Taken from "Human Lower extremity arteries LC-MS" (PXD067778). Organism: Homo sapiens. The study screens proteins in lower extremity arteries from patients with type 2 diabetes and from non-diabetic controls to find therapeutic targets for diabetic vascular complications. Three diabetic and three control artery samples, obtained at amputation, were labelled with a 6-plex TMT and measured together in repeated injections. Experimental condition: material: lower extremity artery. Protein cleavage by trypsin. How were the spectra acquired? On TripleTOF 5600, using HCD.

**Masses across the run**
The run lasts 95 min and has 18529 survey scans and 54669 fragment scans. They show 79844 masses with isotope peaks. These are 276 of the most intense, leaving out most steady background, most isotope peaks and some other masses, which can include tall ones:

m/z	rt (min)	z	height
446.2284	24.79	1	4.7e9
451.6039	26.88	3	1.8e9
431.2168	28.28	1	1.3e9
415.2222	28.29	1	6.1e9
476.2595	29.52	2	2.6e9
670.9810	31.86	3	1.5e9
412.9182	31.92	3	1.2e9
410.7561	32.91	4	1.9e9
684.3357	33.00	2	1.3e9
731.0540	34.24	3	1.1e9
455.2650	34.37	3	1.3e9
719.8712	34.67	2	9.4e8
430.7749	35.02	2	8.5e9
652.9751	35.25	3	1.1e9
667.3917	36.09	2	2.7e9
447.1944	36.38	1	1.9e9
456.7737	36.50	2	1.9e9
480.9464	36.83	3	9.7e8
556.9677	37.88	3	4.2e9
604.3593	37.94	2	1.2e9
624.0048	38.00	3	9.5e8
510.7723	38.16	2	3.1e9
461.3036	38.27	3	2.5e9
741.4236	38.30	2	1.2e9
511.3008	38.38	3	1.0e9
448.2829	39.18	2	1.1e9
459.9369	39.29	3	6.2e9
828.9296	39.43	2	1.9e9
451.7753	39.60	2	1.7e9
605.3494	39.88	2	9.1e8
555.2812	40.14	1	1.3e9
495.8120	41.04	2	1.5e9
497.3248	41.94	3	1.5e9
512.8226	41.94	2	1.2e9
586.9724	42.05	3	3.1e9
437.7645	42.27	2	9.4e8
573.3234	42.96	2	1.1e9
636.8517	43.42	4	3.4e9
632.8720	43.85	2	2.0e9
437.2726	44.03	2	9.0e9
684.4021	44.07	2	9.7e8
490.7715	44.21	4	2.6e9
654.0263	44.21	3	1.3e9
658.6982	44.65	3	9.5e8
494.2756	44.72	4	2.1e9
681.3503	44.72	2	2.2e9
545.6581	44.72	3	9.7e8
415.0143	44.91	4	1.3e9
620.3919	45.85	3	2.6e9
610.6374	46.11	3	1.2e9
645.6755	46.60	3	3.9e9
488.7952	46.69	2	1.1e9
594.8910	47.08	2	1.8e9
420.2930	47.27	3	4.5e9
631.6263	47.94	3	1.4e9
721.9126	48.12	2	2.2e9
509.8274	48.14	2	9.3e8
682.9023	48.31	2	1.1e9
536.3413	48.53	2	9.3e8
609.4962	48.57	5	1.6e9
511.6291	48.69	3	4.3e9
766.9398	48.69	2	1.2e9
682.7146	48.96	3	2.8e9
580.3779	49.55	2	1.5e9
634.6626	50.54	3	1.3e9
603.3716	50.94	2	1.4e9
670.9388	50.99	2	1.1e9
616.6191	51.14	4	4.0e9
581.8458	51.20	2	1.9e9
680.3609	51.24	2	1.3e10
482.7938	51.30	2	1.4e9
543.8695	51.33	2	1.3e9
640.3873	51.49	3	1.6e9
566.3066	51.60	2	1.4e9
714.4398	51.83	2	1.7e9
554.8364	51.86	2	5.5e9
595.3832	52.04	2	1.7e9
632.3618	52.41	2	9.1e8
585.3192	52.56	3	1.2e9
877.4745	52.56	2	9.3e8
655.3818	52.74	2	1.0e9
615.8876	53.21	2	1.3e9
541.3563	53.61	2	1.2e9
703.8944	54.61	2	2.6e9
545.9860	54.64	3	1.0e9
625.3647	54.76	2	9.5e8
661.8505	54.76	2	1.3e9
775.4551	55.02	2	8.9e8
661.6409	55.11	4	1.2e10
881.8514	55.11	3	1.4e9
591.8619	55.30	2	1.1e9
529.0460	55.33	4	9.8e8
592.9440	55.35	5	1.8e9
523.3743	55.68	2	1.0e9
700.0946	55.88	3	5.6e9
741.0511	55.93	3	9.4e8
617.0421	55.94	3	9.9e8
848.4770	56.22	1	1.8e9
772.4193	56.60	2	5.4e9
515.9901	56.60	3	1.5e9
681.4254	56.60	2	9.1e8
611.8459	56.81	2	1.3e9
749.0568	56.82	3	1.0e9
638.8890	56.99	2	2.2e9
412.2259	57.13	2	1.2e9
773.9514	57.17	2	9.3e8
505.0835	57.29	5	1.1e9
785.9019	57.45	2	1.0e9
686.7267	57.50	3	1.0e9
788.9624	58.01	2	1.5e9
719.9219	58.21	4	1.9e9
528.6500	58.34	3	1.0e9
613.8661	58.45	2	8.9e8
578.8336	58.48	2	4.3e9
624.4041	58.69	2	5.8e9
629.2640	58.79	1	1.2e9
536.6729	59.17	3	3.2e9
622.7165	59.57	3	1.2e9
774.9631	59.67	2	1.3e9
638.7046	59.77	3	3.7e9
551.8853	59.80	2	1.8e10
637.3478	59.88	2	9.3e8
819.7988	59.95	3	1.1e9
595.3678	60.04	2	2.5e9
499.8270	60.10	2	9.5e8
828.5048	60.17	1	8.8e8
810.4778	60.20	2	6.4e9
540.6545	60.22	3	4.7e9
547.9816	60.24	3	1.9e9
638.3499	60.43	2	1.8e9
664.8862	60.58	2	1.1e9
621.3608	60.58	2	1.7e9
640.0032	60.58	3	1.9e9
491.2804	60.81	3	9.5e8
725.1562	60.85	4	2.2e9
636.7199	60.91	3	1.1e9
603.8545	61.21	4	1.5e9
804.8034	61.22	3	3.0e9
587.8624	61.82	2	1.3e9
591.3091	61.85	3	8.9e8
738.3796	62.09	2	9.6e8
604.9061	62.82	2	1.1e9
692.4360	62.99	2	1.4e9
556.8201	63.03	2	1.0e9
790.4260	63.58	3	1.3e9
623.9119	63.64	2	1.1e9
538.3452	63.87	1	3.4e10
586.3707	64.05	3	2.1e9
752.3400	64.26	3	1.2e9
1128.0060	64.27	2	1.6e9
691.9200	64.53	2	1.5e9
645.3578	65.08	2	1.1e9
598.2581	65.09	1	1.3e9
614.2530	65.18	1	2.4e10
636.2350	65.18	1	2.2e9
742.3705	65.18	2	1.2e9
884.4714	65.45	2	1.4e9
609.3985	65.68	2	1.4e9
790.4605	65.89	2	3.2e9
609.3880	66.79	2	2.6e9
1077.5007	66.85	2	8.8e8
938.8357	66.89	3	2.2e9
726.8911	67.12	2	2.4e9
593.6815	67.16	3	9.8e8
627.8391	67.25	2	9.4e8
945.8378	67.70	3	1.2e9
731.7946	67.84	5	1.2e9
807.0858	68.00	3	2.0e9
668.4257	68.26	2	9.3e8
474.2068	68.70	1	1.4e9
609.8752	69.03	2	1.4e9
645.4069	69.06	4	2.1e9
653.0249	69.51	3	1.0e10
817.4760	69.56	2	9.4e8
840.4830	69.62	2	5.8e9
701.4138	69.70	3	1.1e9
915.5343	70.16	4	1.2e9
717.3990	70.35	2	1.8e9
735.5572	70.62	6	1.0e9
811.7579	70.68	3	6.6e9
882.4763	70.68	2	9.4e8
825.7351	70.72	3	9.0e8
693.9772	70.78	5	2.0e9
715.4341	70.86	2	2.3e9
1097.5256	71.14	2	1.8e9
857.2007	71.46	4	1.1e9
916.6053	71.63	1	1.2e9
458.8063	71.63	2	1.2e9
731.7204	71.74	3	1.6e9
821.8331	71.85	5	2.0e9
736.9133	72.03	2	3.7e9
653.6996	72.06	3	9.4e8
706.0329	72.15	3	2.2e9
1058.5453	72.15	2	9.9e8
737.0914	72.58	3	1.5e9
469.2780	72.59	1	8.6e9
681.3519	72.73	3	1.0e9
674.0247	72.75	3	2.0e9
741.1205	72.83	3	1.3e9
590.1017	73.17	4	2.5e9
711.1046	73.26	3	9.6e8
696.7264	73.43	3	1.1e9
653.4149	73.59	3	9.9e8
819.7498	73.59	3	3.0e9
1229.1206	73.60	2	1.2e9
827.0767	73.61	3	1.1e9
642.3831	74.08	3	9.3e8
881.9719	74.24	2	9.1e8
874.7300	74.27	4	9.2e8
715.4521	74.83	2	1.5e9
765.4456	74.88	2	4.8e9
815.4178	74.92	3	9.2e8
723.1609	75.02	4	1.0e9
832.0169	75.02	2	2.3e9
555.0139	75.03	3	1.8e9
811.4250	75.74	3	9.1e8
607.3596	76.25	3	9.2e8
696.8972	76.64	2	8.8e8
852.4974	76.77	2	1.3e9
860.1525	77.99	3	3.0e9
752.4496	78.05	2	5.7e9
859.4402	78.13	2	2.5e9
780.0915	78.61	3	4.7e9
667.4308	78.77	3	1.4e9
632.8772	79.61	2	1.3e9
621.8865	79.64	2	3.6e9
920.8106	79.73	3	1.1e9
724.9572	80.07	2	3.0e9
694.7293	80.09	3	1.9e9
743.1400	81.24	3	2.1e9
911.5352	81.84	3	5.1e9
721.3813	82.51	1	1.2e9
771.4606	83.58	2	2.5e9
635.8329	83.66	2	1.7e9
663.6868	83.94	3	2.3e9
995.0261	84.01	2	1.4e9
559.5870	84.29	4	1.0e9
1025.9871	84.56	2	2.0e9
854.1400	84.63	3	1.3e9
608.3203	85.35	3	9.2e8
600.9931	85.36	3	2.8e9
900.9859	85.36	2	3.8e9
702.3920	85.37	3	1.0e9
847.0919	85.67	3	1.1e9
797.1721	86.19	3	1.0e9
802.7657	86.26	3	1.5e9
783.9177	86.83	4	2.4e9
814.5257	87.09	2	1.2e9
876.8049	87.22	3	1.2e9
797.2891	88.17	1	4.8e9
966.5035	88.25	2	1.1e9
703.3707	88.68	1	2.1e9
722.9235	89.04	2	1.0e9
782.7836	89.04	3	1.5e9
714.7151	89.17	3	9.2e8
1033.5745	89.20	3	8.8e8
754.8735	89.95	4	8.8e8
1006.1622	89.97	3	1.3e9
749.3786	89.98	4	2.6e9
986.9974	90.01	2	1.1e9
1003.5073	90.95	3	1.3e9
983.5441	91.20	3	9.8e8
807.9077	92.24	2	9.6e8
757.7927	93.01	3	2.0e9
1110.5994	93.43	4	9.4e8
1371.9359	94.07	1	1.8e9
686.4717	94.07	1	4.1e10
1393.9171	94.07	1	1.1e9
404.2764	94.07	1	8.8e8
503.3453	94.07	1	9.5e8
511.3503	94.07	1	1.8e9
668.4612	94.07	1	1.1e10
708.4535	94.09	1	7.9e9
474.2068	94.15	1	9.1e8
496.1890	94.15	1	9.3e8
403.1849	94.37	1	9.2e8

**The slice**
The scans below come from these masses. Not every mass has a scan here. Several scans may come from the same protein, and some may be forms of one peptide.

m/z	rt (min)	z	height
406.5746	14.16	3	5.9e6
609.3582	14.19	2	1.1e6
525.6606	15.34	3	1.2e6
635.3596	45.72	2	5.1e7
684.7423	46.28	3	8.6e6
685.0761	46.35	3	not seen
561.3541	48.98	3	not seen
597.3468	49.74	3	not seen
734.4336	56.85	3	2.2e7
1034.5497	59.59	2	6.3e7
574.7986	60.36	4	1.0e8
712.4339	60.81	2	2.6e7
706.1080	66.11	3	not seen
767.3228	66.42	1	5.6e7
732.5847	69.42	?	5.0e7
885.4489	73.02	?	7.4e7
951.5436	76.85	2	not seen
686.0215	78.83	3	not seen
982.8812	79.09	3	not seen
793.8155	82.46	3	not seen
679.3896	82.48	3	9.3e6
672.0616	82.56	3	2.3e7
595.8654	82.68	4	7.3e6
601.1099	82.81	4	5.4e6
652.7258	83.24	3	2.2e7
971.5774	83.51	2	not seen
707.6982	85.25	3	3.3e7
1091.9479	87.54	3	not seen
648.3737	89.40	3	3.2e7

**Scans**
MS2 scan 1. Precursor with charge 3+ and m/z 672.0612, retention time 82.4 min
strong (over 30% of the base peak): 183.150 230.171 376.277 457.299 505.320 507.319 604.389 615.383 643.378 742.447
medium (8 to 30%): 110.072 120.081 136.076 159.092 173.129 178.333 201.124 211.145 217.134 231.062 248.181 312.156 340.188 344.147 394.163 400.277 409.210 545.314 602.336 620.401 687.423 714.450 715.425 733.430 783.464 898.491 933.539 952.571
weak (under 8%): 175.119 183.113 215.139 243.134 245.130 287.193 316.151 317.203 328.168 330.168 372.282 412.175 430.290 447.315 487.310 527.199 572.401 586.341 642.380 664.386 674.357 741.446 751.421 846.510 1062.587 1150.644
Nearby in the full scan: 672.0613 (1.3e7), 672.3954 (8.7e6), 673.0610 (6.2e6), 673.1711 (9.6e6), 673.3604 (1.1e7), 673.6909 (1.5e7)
Proposed sequence: [TMT6plex]-GIGWVPIESLEVEK[TMT6plex]
Confidence in the match: firm, 99%
Protein: Nebulin (NEB, P20929)
Explained peaks: 159.092 immonium W; 173.129 SL-CO internal; 183.113 SL-H2O internal; 183.150 PI-CO internal; 201.124 SL internal; 211.145 PI internal; 215.139 IE-CO internal; 230.171 intact tag; 243.134 IE internal; 287.193 b1; 312.156 IES-H2O internal; 330.168 IES internal; 340.188 PIE internal; 372.282 a2; 376.277 y1; 400.277 b2; 457.299 b3; 487.310 y2-H2O; 505.320 y2; 604.389 y3; 615.383 a4; 643.378 b4; 714.450 a5; 715.425 y4-H2O; 733.430 y4; 742.447 b5; 846.510 y5; 933.539 y6; 1062.587 y7; 1150.644 b9-H2O

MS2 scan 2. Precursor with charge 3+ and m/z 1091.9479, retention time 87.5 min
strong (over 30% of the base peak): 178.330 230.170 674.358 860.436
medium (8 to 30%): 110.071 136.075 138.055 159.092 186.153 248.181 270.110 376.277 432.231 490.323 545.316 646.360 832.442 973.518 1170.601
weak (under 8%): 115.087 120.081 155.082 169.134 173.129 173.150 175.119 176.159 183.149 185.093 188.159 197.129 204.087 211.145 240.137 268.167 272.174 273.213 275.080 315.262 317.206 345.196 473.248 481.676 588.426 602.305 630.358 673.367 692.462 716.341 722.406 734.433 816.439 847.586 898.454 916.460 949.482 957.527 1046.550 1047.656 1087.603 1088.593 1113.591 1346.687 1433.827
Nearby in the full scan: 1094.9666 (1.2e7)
Proposed sequence: [TMT6plex]-SDLEWLRGIGWSPLGSLEAEK[TMT6plex]NK[TMT6plex] selected as M+1
Confidence in the match: firm, 99%
Protein: Nebulin (NEB, P20929)
Explained peaks: 159.092 immonium W; 230.170 intact tag; 268.167 PLG internal; 317.206 b1; 376.277 y1; 432.231 b2; 490.323 y2; 545.316 b3; 646.360 a4; 674.358 b4; 832.442 a5; 847.586 y3; 860.436 b5; 973.518 b6; 1047.656 y5; 1113.591 b18++; 1433.827 y9

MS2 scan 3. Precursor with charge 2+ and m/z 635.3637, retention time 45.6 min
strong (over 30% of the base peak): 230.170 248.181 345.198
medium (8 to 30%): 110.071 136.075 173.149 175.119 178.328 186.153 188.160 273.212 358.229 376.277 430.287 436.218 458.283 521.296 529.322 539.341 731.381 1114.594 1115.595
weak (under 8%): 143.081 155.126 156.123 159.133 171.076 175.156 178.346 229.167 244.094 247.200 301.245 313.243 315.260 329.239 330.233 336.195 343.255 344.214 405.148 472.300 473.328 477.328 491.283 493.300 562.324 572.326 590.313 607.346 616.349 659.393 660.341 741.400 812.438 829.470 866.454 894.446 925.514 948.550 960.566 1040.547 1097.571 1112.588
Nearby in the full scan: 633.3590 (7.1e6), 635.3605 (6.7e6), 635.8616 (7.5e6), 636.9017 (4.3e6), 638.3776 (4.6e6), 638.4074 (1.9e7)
Proposed sequence: [TMT6plex]-DIASDYK[TMT6plex]
Confidence in the match: good, 90%
Protein: Nebulin (NEB, P20929)
Explained peaks: 136.075 immonium Y; 230.170 intact tag; 345.198 b1; 376.277 y1; 430.287 a2; 458.283 b2; 529.322 b3; 539.341 y2; 616.349 b4; 731.381 b5; 741.400 y4; 812.438 y5; 866.454 a6; 894.446 b6; 925.514 y6

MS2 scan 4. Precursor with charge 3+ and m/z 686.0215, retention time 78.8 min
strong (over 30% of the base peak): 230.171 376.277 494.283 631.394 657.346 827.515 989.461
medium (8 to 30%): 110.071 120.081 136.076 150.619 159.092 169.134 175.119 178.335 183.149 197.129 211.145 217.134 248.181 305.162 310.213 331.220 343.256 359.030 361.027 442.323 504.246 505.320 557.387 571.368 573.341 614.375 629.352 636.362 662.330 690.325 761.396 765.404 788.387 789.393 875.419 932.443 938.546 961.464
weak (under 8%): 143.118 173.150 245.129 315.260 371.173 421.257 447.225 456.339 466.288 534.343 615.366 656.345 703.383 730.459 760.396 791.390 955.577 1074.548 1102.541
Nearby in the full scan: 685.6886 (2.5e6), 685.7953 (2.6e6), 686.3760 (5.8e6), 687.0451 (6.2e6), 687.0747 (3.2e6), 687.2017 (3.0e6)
Proposed sequence: [TMT6plex]-GC[Carbamidomethyl]GWVPFGSLEMEK[TMT6plex] selected as M+1
Confidence in the match: firm, 99%
Protein: Nebulin (NEB, P20929)
Explained peaks: 120.081 immonium F; 159.092 immonium W; 230.171 intact tag; 376.277 y1; 447.225 b2; 504.246 b3; 505.320 y2; 636.362 y3; 662.330 a4; 690.325 b4; 761.396 a5; 765.404 y4; 789.393 b5

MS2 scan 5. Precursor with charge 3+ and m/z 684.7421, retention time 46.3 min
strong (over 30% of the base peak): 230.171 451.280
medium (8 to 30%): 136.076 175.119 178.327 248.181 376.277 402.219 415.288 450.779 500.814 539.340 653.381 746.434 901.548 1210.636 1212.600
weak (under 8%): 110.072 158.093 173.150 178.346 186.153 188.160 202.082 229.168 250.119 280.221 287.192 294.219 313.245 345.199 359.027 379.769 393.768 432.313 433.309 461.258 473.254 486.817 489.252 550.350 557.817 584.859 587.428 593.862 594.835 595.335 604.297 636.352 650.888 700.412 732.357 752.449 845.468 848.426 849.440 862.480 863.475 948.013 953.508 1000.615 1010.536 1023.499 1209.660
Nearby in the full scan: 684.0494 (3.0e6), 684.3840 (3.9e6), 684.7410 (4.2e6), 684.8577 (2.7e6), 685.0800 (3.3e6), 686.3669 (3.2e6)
Proposed sequence: [TMT6plex]-K[TMT6plex]AQDVVSNVNYK[TMT6plex]
Confidence in the match: firm, 99%
Protein: Nebulin (NEB, P20929)
Explained peaks: 136.076 immonium Y; 230.171 intact tag; 294.219 b1++; 376.277 y1; 393.768 b3++; 451.280 b4++; 500.814 b5++; 539.340 y2; 550.350 b6++; 584.859 b7-H2O++; 587.428 b1; 593.862 b7++; 636.352 y3-NH3; 650.888 b8++; 653.381 y3; 700.412 b9++; 752.449 y4; 901.548 b4; 953.508 y6; 1000.615 b5
Likely interfering peptide: [TMT6plex]-DAGMQLQGYR, 2+, precursor 684.35. Ions: 175.119 y1; 473.254 b3; 604.297 b4; 732.357 b5; 1023.499 y9

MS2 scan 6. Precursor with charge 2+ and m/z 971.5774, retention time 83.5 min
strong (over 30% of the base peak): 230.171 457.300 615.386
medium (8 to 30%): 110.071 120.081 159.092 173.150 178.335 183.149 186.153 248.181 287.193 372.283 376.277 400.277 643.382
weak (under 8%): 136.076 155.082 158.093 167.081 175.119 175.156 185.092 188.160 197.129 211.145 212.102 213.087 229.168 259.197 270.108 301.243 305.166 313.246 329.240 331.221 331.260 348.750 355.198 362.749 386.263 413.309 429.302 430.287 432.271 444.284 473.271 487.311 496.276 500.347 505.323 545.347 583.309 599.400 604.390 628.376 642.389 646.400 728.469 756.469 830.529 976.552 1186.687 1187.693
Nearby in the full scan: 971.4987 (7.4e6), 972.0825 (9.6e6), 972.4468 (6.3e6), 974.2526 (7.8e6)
Proposed sequence: [TMT6plex]-GIGWIPIGSLDVEK[TMT6plex]
Confidence in the match: firm, 99%
Protein: Nebulin (NEB, P20929)
Explained peaks: 159.092 immonium W; 230.171 intact tag; 259.197 a1; 287.193 b1; 355.198 PIGS internal; 372.283 a2; 376.277 y1; 400.277 b2; 429.302 a3; 457.300 b3; 487.311 y2-H2O; 505.323 y2; 583.309 PIGSLD internal; 604.390 y3; 615.386 a4; 643.382 b4; 728.469 a5; 756.469 b5; 976.552 y7; 1186.687 y9; 1187.693 y9 13C

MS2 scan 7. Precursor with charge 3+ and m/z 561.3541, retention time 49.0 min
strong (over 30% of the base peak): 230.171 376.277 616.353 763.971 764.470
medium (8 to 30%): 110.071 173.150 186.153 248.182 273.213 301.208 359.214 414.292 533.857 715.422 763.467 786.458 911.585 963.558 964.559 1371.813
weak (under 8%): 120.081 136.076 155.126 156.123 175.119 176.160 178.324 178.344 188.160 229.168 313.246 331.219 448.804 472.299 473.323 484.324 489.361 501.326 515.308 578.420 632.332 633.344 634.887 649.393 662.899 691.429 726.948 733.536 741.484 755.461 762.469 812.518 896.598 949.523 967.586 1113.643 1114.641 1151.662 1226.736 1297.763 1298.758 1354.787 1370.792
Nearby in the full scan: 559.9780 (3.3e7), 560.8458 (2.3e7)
Proposed sequence: [TMT6plex]-ALSDVAYK[TMT6plex]K[TMT6plex]
Confidence in the match: firm, 99%
Protein: Nebulin (NEB, P20929)
Explained peaks: 136.076 immonium Y; 230.171 intact tag; 273.213 a1; 301.208 b1; 376.277 y1; 414.292 b2; 448.804 y3++; 484.324 y4++; 501.326 b3; 533.857 y5++; 616.353 b4; 634.887 y7++; 691.429 y8++; 715.422 b5; 733.536 y2; 786.458 b6; 896.598 y3; 949.523 b7

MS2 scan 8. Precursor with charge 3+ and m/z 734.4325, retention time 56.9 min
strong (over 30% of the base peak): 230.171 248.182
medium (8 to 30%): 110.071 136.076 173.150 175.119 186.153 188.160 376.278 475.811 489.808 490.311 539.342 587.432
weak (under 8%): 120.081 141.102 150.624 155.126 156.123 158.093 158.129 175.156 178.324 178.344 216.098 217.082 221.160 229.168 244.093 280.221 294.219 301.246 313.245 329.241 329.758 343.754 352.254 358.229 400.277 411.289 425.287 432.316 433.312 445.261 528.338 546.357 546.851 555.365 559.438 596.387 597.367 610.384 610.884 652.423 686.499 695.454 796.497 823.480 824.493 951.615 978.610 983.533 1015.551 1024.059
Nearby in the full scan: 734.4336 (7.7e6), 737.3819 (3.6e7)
Proposed sequence: [TMT6plex]-K[TMT6plex]VYELQSENLYK[TMT6plex]
Confidence in the match: firm, 99%
Protein: Nebulin (NEB, P20929)
Explained peaks: 136.076 immonium Y; 230.171 intact tag; 294.219 b1++; 343.754 b2++; 376.278 y1; 425.287 b3++; 489.808 b4++; 490.311 b4++ 13C; 539.342 y2; 559.438 a1; 587.432 b1; 610.384 b6++; 652.423 y3; 686.499 b2; 978.610 b4

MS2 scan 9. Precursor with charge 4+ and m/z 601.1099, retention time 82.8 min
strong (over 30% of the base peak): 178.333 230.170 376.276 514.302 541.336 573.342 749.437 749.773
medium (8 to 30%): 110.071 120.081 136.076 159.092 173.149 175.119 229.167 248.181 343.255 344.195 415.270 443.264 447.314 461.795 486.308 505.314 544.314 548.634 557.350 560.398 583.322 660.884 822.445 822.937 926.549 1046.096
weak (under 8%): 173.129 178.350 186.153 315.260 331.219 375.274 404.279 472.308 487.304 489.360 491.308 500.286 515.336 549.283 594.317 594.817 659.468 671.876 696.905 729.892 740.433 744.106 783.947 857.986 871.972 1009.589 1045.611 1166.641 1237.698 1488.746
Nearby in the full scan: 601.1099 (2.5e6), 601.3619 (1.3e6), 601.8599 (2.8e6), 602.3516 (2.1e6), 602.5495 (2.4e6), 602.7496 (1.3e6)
Proposed sequence: [TMT6plex]-TK[TMT6plex]FSSPVDMLGVVLAK[TMT6plex] with a sodium ion in place of a proton (+21.982 Da); the site is not settled
Confidence in the match: good, 90%
Protein: Nebulin (NEB, P20929)
Explained peaks: 120.081 immonium F; 230.170 intact tag; 331.219 b1; 376.276 y1; 447.314 y2; 461.795 b4++; 505.314 b5++; 560.398 y3; 659.468 y4; 671.876 b8++; 696.905 y11++; 740.433 y12++; 783.947 y13++; 822.445 b11++; 871.972 b12++; 1009.589 b5

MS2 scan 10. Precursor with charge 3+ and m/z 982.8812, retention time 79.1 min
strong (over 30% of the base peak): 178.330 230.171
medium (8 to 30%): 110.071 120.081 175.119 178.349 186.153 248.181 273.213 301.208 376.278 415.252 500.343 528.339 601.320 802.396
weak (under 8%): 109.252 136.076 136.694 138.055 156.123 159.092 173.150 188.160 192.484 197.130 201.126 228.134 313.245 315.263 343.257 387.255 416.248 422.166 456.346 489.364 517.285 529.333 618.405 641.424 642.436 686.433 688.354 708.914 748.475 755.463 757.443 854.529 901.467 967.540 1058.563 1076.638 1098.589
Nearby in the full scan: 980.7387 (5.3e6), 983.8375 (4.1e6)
Proposed sequence: [TMT6plex]-ANLINTSDK[TMT6plex]LYRMGYEELK[TMT6plex] selected as M+1
Confidence in the match: tentative, 60%
Also possible: [TMT6plex]-ANLIN[Deamidated]TSDK[TMT6plex]LYRMGYEELK[TMT6plex] [speculative, 25%]
A deamidated peptide is hard to tell from a heavier isotope of the unmodified one.
Protein: Nebulin (NEB, P20929)
Explained peaks (first sequence): 136.076 immonium Y; 230.171 intact tag; 273.213 a1; 301.208 b1; 376.278 y1; 387.255 a2; 415.252 b2; 489.364 y2; 500.343 a3; 528.339 b3; 618.405 y3; 641.424 b4; 755.463 b5; 967.540 y6; 1058.563 b8; 1098.589 y7

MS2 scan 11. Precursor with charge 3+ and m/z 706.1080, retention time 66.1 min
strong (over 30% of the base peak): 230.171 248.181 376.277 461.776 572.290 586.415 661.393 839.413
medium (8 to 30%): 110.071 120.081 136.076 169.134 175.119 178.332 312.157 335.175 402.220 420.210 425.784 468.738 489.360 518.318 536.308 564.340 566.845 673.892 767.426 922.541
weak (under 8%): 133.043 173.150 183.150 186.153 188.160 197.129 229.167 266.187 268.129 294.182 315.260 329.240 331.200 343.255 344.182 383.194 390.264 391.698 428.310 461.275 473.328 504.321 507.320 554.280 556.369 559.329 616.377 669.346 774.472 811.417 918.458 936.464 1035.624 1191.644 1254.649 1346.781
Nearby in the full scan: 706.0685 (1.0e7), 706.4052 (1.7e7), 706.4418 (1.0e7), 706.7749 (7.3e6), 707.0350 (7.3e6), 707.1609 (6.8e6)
Proposed sequence: [TMT6plex]-K[TMT6plex]GYDLPVDAIPIK[TMT6plex]
Confidence in the match: firm, 99%
Protein: Nebulin (NEB, P20929)
Explained peaks: 136.076 immonium Y; 230.171 intact tag; 312.157 PVD internal; 376.277 y1; 383.194 PVDA internal; 461.776 b4++; 489.360 y2; 518.318 b5++; 566.845 b6++; 586.415 y3; 616.377 b7++; 673.892 b8++; 922.541 b4; 1035.624 b5; 1346.781 b8

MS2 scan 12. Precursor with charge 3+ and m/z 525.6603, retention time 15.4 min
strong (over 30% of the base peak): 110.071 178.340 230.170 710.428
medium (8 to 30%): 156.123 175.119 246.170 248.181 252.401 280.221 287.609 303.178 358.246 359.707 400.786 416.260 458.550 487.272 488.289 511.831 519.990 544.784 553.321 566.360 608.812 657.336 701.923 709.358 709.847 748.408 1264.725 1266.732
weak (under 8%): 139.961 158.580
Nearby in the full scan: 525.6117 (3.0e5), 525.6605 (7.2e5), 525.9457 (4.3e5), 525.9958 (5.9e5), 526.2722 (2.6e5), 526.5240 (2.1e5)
Proposed sequence: [TMT6plex]-K[TMT6plex]QLGHHIGAR
Confidence in the match: firm, 99%
Protein: Nebulin (NEB, P20929)
Explained peaks: 110.071 immonium H; 175.119 y1; 230.170 intact tag; 303.178 y3; 358.246 b2++; 416.260 y4; 511.831 b5++; 519.990 precursor-NH3+++; 553.321 y5

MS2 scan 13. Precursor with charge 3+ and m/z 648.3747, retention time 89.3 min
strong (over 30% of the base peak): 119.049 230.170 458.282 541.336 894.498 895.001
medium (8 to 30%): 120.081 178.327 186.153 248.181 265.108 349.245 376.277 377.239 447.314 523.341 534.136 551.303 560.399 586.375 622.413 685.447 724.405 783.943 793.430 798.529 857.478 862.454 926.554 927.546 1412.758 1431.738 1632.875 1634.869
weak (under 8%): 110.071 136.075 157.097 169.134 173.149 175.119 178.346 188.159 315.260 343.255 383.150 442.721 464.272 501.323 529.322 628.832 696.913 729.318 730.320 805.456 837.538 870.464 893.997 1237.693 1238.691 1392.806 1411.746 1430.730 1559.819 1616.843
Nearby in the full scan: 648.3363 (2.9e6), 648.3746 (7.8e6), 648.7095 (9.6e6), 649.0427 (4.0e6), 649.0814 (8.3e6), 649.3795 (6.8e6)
Proposed sequence: unknown

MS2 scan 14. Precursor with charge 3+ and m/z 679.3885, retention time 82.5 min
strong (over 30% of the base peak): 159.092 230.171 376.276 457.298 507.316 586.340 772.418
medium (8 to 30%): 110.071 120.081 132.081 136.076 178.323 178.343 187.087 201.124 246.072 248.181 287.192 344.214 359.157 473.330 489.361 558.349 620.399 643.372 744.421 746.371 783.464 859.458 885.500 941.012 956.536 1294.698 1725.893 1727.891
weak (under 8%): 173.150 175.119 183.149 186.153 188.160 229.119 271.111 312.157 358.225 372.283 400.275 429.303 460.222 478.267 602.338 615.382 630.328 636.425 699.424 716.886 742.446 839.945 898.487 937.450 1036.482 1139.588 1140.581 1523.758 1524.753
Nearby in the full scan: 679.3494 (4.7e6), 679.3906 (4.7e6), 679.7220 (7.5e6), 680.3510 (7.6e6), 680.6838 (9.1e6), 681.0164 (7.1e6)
Relative to scan 1, the neutral mass is about 21.98 Da heavier. The peaks in common include scan 1's b1, b2, b3, b4, b5 and y1.
Proposed sequence: [TMT6plex]-GIGWVPIESLEVEK[TMT6plex] plus a sodium ion in place of a proton (+21.982 Da), site not determined
Confidence in the match: good, 90%
Protein: Nebulin (NEB, P20929)
Explained peaks: 159.092 immonium W; 230.171 intact tag; 287.192 b1; 372.283 a2; 376.276 y1; 400.275 b2; 429.303 a3; 457.298 b3; 478.267 y6++; 615.382 a4; 643.372 b4; 742.446 b5; 1294.698 y9

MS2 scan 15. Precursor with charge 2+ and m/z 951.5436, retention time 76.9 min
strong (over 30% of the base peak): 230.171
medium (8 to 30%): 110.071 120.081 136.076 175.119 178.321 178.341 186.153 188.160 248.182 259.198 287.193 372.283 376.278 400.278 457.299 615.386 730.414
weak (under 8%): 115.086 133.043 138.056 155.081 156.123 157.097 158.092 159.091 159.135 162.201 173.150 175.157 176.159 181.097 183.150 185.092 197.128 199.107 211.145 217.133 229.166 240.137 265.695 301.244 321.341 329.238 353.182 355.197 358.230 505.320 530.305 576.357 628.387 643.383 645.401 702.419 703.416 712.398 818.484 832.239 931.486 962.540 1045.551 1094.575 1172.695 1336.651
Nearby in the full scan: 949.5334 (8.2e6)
Proposed sequence: [TMT6plex]-GIGWSPLGSLEAEK[TMT6plex]
Confidence in the match: firm, 99%
Protein: Nebulin (NEB, P20929)
Explained peaks: 159.091 immonium W; 230.171 intact tag; 259.198 a1; 287.193 b1; 355.197 SPLG internal; 372.283 a2; 376.278 y1; 400.278 b2; 457.299 b3; 505.320 y2; 576.357 y3; 615.386 a4; 643.383 b4; 702.419 a5; 712.398 b5-H2O; 730.414 b5; 818.484 y5; 962.540 y7

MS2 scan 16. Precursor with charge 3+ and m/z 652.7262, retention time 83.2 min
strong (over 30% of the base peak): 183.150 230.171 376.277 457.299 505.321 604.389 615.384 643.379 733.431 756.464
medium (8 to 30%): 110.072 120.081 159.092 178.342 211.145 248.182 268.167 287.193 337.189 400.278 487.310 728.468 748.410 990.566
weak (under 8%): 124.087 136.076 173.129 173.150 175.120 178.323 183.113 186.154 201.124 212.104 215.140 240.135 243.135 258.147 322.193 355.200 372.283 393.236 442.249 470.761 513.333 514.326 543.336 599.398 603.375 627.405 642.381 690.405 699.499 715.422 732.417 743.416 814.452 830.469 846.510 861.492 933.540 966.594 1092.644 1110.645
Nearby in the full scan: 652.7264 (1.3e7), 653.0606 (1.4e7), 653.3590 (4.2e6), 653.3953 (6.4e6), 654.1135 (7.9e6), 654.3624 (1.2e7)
Proposed sequence: [TMT6plex]-GIGWIPIGSLEVEK[TMT6plex]
Confidence in the match: firm, 99%
Protein: Nebulin (NEB, P20929)
Explained peaks: 159.092 immonium W; 173.129 SL-CO internal; 183.113 SL-H2O internal; 183.150 IP-CO internal; 201.124 SL internal; 211.145 IP internal; 215.140 LE-CO internal; 230.171 intact tag; 240.135 IGS-H2O internal; 243.135 LE internal; 258.147 IGS internal; 268.167 PIG internal; 287.193 b1; 355.200 PIGS internal; 372.283 a2; 376.277 y1; 400.278 b2; 457.299 b3; 487.310 y2-H2O; 505.321 y2; 604.389 y3; 615.384 a4; 643.379 b4; 715.422 y4-H2O; 728.468 a5; 733.431 y4; 756.464 b5; 846.510 y5; 933.540 y6; 966.594 b7; 990.566 y7; 1092.644 b9-H2O; 1110.645 b9

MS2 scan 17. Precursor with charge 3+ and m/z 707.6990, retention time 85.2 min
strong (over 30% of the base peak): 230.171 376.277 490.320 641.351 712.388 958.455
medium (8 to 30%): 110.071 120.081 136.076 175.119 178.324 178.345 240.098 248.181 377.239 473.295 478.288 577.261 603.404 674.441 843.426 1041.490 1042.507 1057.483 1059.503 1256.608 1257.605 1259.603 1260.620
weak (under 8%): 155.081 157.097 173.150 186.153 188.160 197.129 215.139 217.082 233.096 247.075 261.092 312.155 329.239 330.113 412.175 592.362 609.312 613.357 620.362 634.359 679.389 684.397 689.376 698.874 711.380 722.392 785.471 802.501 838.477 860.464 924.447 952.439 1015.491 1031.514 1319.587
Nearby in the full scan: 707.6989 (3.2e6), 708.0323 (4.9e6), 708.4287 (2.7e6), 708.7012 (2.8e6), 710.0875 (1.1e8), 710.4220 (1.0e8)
Proposed sequence: [TMT6plex]-FTYAMDTMEQALNK[TMT6plex]
Confidence in the match: firm, 99%
Protein: Nebulin (NEB, P20929)
Explained peaks: 120.081 immonium F; 136.076 immonium Y; 217.082 DT internal; 230.171 intact tag; 233.096 TM internal; 247.075 MD internal; 261.092 ME internal; 376.277 y1; 377.239 b1; 473.295 y2-NH3; 478.288 b2; 490.320 y2; 603.404 y3; 613.357 a3; 641.351 b3; 674.441 y4; 684.397 a4; 712.388 b4; 785.471 y5-NH3; 802.501 y5; 843.426 b5; 958.455 b6; 1031.514 a7; 1041.490 b7-H2O; 1059.503 b7; 1319.587 b9

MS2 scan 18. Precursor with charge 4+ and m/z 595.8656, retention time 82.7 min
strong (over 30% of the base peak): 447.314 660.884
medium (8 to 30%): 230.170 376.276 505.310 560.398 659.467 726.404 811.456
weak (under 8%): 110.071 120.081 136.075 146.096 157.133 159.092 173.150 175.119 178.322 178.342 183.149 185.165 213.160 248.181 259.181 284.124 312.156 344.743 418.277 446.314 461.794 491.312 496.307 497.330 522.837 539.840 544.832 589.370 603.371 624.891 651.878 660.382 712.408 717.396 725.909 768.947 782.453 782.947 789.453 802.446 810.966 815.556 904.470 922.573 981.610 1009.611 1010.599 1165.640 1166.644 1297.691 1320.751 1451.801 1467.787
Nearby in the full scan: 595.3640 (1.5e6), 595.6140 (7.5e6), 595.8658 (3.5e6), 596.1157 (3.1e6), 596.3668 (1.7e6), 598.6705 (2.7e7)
Proposed sequence: [TMT6plex]-TK[TMT6plex]FSSPVDMLGVVLAK[TMT6plex] selected as M+1
Confidence in the match: firm, 99%
Protein: Nebulin (NEB, P20929)
Explained peaks: 120.081 immonium F; 185.165 VL-CO internal; 213.160 VL internal; 230.170 intact tag; 312.156 PVD internal; 344.743 b2++; 376.276 y1; 418.277 b3++; 447.314 y2; 461.794 b4++; 496.307 b5-H2O++; 505.310 b5++; 544.832 b6-H2O++; 560.398 y3; 603.371 b7++; 651.878 b8-H2O++; 659.467 y4; 660.884 b8++; 717.396 b9-H2O++; 726.404 b9++; 782.947 b10++; 802.446 b11-H2O++; 811.456 b11++; 815.556 y6; 922.573 b4; 981.610 a5; 1009.611 b5; 1320.751 b8; 1451.801 b9

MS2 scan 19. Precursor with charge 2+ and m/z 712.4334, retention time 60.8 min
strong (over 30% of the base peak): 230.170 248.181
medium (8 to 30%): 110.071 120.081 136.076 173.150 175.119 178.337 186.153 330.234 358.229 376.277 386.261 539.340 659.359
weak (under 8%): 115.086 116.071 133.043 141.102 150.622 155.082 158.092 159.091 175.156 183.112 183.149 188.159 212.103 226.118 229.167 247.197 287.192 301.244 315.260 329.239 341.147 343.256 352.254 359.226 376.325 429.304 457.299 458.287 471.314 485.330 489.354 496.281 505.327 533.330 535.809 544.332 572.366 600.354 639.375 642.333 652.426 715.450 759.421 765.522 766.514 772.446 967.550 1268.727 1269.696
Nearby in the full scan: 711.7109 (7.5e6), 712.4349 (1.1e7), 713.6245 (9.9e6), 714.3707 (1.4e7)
Proposed sequence: [TMT6plex]-QVSDILYK[TMT6plex]
Confidence in the match: firm, 99%
Protein: Nebulin (NEB, P20929)
Explained peaks: 136.076 immonium Y; 230.170 intact tag; 330.234 a1; 358.229 b1; 376.277 y1; 429.304 a2; 457.299 b2; 539.340 y2; 544.332 b3; 642.333 b4-NH3; 652.426 y3; 659.359 b4; 772.446 b5

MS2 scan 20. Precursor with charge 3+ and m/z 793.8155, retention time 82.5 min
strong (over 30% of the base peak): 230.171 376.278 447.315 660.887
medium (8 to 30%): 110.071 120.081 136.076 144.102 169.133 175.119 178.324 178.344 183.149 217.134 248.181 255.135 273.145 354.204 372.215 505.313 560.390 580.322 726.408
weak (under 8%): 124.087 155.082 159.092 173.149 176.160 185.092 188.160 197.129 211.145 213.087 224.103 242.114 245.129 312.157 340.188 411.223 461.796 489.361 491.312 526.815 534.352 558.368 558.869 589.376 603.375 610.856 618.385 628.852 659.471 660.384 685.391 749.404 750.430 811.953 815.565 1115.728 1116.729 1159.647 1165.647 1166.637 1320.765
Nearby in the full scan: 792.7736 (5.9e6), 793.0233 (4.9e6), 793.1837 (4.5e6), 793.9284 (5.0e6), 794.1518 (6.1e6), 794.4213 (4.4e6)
Against scan 9, the neutral mass is about 21.99 Da lighter. Recurring here: scan 9's b4++, b5++, y1, y2 and y4. Shifted by that mass, divided by the ion's charge: that scan's b8++ to 660.887.
Proposed sequence: [TMT6plex]-TK[TMT6plex]FSSPVDMLGVVLAK[TMT6plex]
Confidence in the match: firm, 99%
Protein: Nebulin (NEB, P20929)
Explained peaks: 120.081 immonium F; 230.171 intact tag; 312.157 PVD internal; 376.278 y1; 447.315 y2; 461.796 b4++; 505.313 b5++; 603.375 b7++; 659.471 y4; 660.887 b8++; 726.408 b9++; 815.565 y6; 1320.765 b8

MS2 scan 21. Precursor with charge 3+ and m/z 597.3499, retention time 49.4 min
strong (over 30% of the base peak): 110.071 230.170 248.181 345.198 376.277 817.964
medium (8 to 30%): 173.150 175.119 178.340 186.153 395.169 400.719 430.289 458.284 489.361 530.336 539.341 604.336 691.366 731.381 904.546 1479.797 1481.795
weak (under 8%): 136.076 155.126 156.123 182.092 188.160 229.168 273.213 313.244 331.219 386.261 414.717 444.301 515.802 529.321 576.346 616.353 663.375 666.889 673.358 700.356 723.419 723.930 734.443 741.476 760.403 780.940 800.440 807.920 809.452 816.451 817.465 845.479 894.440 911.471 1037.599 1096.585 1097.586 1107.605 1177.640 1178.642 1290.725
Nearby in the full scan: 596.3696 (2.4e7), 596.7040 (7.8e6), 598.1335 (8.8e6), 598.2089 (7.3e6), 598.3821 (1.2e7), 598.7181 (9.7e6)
Relative to scan 3, the neutral mass is about 520.32 Da heavier. Shared peaks include that scan's b1, b2, b3, b4, b5, b6, y1 and y2.
Proposed sequence: [TMT6plex]-DIASDYK[TMT6plex]YK[TMT6plex]
Confidence in the match: firm, 99%
Protein: Nebulin (NEB, P20929)
Explained peaks: 136.076 immonium Y; 230.170 intact tag; 345.198 b1; 376.277 y1; 430.289 a2; 458.284 b2; 529.321 b3; 530.336 y4++; 539.341 y2; 616.353 b4; 666.889 y7++; 731.381 b5; 894.440 b6

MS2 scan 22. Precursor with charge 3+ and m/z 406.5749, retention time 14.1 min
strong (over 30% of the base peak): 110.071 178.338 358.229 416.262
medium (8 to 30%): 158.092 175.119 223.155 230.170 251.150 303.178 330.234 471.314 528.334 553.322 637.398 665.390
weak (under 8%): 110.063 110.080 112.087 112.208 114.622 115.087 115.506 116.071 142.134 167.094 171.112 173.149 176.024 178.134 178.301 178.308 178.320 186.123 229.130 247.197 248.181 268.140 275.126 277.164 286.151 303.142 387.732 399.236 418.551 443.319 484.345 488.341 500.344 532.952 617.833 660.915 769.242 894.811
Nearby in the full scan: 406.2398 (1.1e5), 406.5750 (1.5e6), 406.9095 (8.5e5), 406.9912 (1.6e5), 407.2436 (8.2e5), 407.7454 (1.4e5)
Relative to scan 12, the neutral mass is about 357.26 Da lighter. The peaks in common include scan 12's y1, y3, y4 and y5.
Proposed sequence: [TMT6plex]-QLGHHIGAR
Confidence in the match: firm, 99%
Protein: Nebulin (NEB, P20929)
Explained peaks: 110.071 immonium H; 112.087 immonium R-NH3; 158.092 y1-NH3; 171.112 LG internal; 175.119 y1; 223.155 HI-CO internal; 229.130 y2-NH3; 230.170 intact tag; 251.150 HI internal; 275.126 HH internal; 277.164 y5++; 286.151 y3-NH3; 303.178 y3; 330.234 a1; 358.229 b1; 399.236 y4-NH3; 416.262 y4; 443.319 a2; 471.314 b2; 500.344 a3; 528.334 b3; 553.322 y5; 637.398 a4; 665.390 b4

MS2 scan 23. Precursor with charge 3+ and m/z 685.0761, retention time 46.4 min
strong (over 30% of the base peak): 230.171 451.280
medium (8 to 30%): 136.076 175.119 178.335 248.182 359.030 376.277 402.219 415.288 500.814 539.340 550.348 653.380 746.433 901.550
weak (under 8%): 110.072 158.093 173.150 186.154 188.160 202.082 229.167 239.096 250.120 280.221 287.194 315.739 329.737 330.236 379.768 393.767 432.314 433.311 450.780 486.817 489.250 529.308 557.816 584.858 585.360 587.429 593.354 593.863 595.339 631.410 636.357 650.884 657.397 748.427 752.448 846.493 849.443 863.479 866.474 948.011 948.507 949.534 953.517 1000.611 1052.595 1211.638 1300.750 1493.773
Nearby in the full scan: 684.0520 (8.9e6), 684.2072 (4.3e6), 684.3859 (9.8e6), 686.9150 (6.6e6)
Proposed sequence: [TMT6plex]-K[TMT6plex]AQDVVSNVNYK[TMT6plex] selected as M+1
Confidence in the match: firm, 99%
Protein: Nebulin (NEB, P20929)
Explained peaks: 136.076 immonium Y; 202.082 SN internal; 230.171 intact tag; 329.737 b2++; 330.236 b2++ 13C; 376.277 y1; 393.767 b3++; 451.280 b4++; 500.814 b5++; 539.340 y2; 550.348 b6++; 584.858 b7-H2O++; 585.360 b7-H2O++ 13C; 587.429 b1; 593.863 b7++; 636.357 y3-NH3; 650.884 b8++; 653.380 y3; 748.427 b10-H2O++; 752.448 y4; 901.550 b4; 953.517 y6; 1000.611 b5; 1052.595 y7; 1300.750 b8

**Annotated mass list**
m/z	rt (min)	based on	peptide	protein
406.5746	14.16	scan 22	[TMT6plex]-QLGHHIGAR	NEB
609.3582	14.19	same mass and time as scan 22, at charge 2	[TMT6plex]-QLGHHIGAR	NEB
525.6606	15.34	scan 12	[TMT6plex]-K[TMT6plex]QLGHHIGAR	NEB
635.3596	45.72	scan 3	[TMT6plex]-DIASDYK[TMT6plex]	NEB
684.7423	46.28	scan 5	[TMT6plex]-K[TMT6plex]AQDVVSNVNYK[TMT6plex]	NEB
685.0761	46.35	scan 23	[TMT6plex]-K[TMT6plex]AQDVVSNVNYK[TMT6plex] selected as M+1	NEB
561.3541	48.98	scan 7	[TMT6plex]-ALSDVAYK[TMT6plex]K[TMT6plex]	NEB
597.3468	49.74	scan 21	[TMT6plex]-DIASDYK[TMT6plex]YK[TMT6plex]	NEB
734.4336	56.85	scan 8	[TMT6plex]-K[TMT6plex]VYELQSENLYK[TMT6plex]	NEB
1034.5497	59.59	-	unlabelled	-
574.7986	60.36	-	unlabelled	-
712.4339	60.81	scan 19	[TMT6plex]-QVSDILYK[TMT6plex]	NEB
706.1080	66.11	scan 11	[TMT6plex]-K[TMT6plex]GYDLPVDAIPIK[TMT6plex]	NEB
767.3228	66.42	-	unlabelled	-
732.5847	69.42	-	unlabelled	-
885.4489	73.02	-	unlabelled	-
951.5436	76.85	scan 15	[TMT6plex]-GIGWSPLGSLEAEK[TMT6plex]	NEB
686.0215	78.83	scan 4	[TMT6plex]-GC[Carbamidomethyl]GWVPFGSLEMEK[TMT6plex] selected as M+1	NEB
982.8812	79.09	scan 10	[TMT6plex]-ANLINTSDK[TMT6plex]LYRMGYEELK[TMT6plex] selected as M+1 (uncertain)	NEB
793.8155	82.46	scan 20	[TMT6plex]-TK[TMT6plex]FSSPVDMLGVVLAK[TMT6plex]	NEB
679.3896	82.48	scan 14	[TMT6plex]-GIGWVPIESLEVEK[TMT6plex] with a sodium ion in place of a proton (+21.982 Da); the site is not settled	NEB
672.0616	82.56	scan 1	[TMT6plex]-GIGWVPIESLEVEK[TMT6plex]	NEB
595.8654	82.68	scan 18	[TMT6plex]-TK[TMT6plex]FSSPVDMLGVVLAK[TMT6plex] selected as M+1	NEB
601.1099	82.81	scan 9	[TMT6plex]-TK[TMT6plex]FSSPVDMLGVVLAK[TMT6plex] and a sodium ion in place of a proton (+21.982 Da), position not fixed by the fragments	NEB
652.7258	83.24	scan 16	[TMT6plex]-GIGWIPIGSLEVEK[TMT6plex]	NEB
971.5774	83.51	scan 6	[TMT6plex]-GIGWIPIGSLDVEK[TMT6plex]	NEB
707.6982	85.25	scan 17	[TMT6plex]-FTYAMDTMEQALNK[TMT6plex]	NEB
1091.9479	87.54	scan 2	[TMT6plex]-SDLEWLRGIGWSPLGSLEAEK[TMT6plex]NK[TMT6plex] selected as M+1	NEB
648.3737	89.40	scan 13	unlabelled	-

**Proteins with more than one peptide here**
- Scans 1, 2, 3, 4, 5, 6, 7, 8, 9, 10, 11, 12, 14, 15, 16, 17, 18, 19, 20, 21, 22 and 23: 18 peptides of Nebulin (NEB, P20929). These scans cover residues 236-244, 958-971, 1151-1162, 1202-1215, 1255-1262, 1446-1459, 1690-1703, 1725-1738, 1813-1821, 2355-2370, 2402-2436, 2505-2523, 2525-2537 and 2557-2566 of its 8525 residues.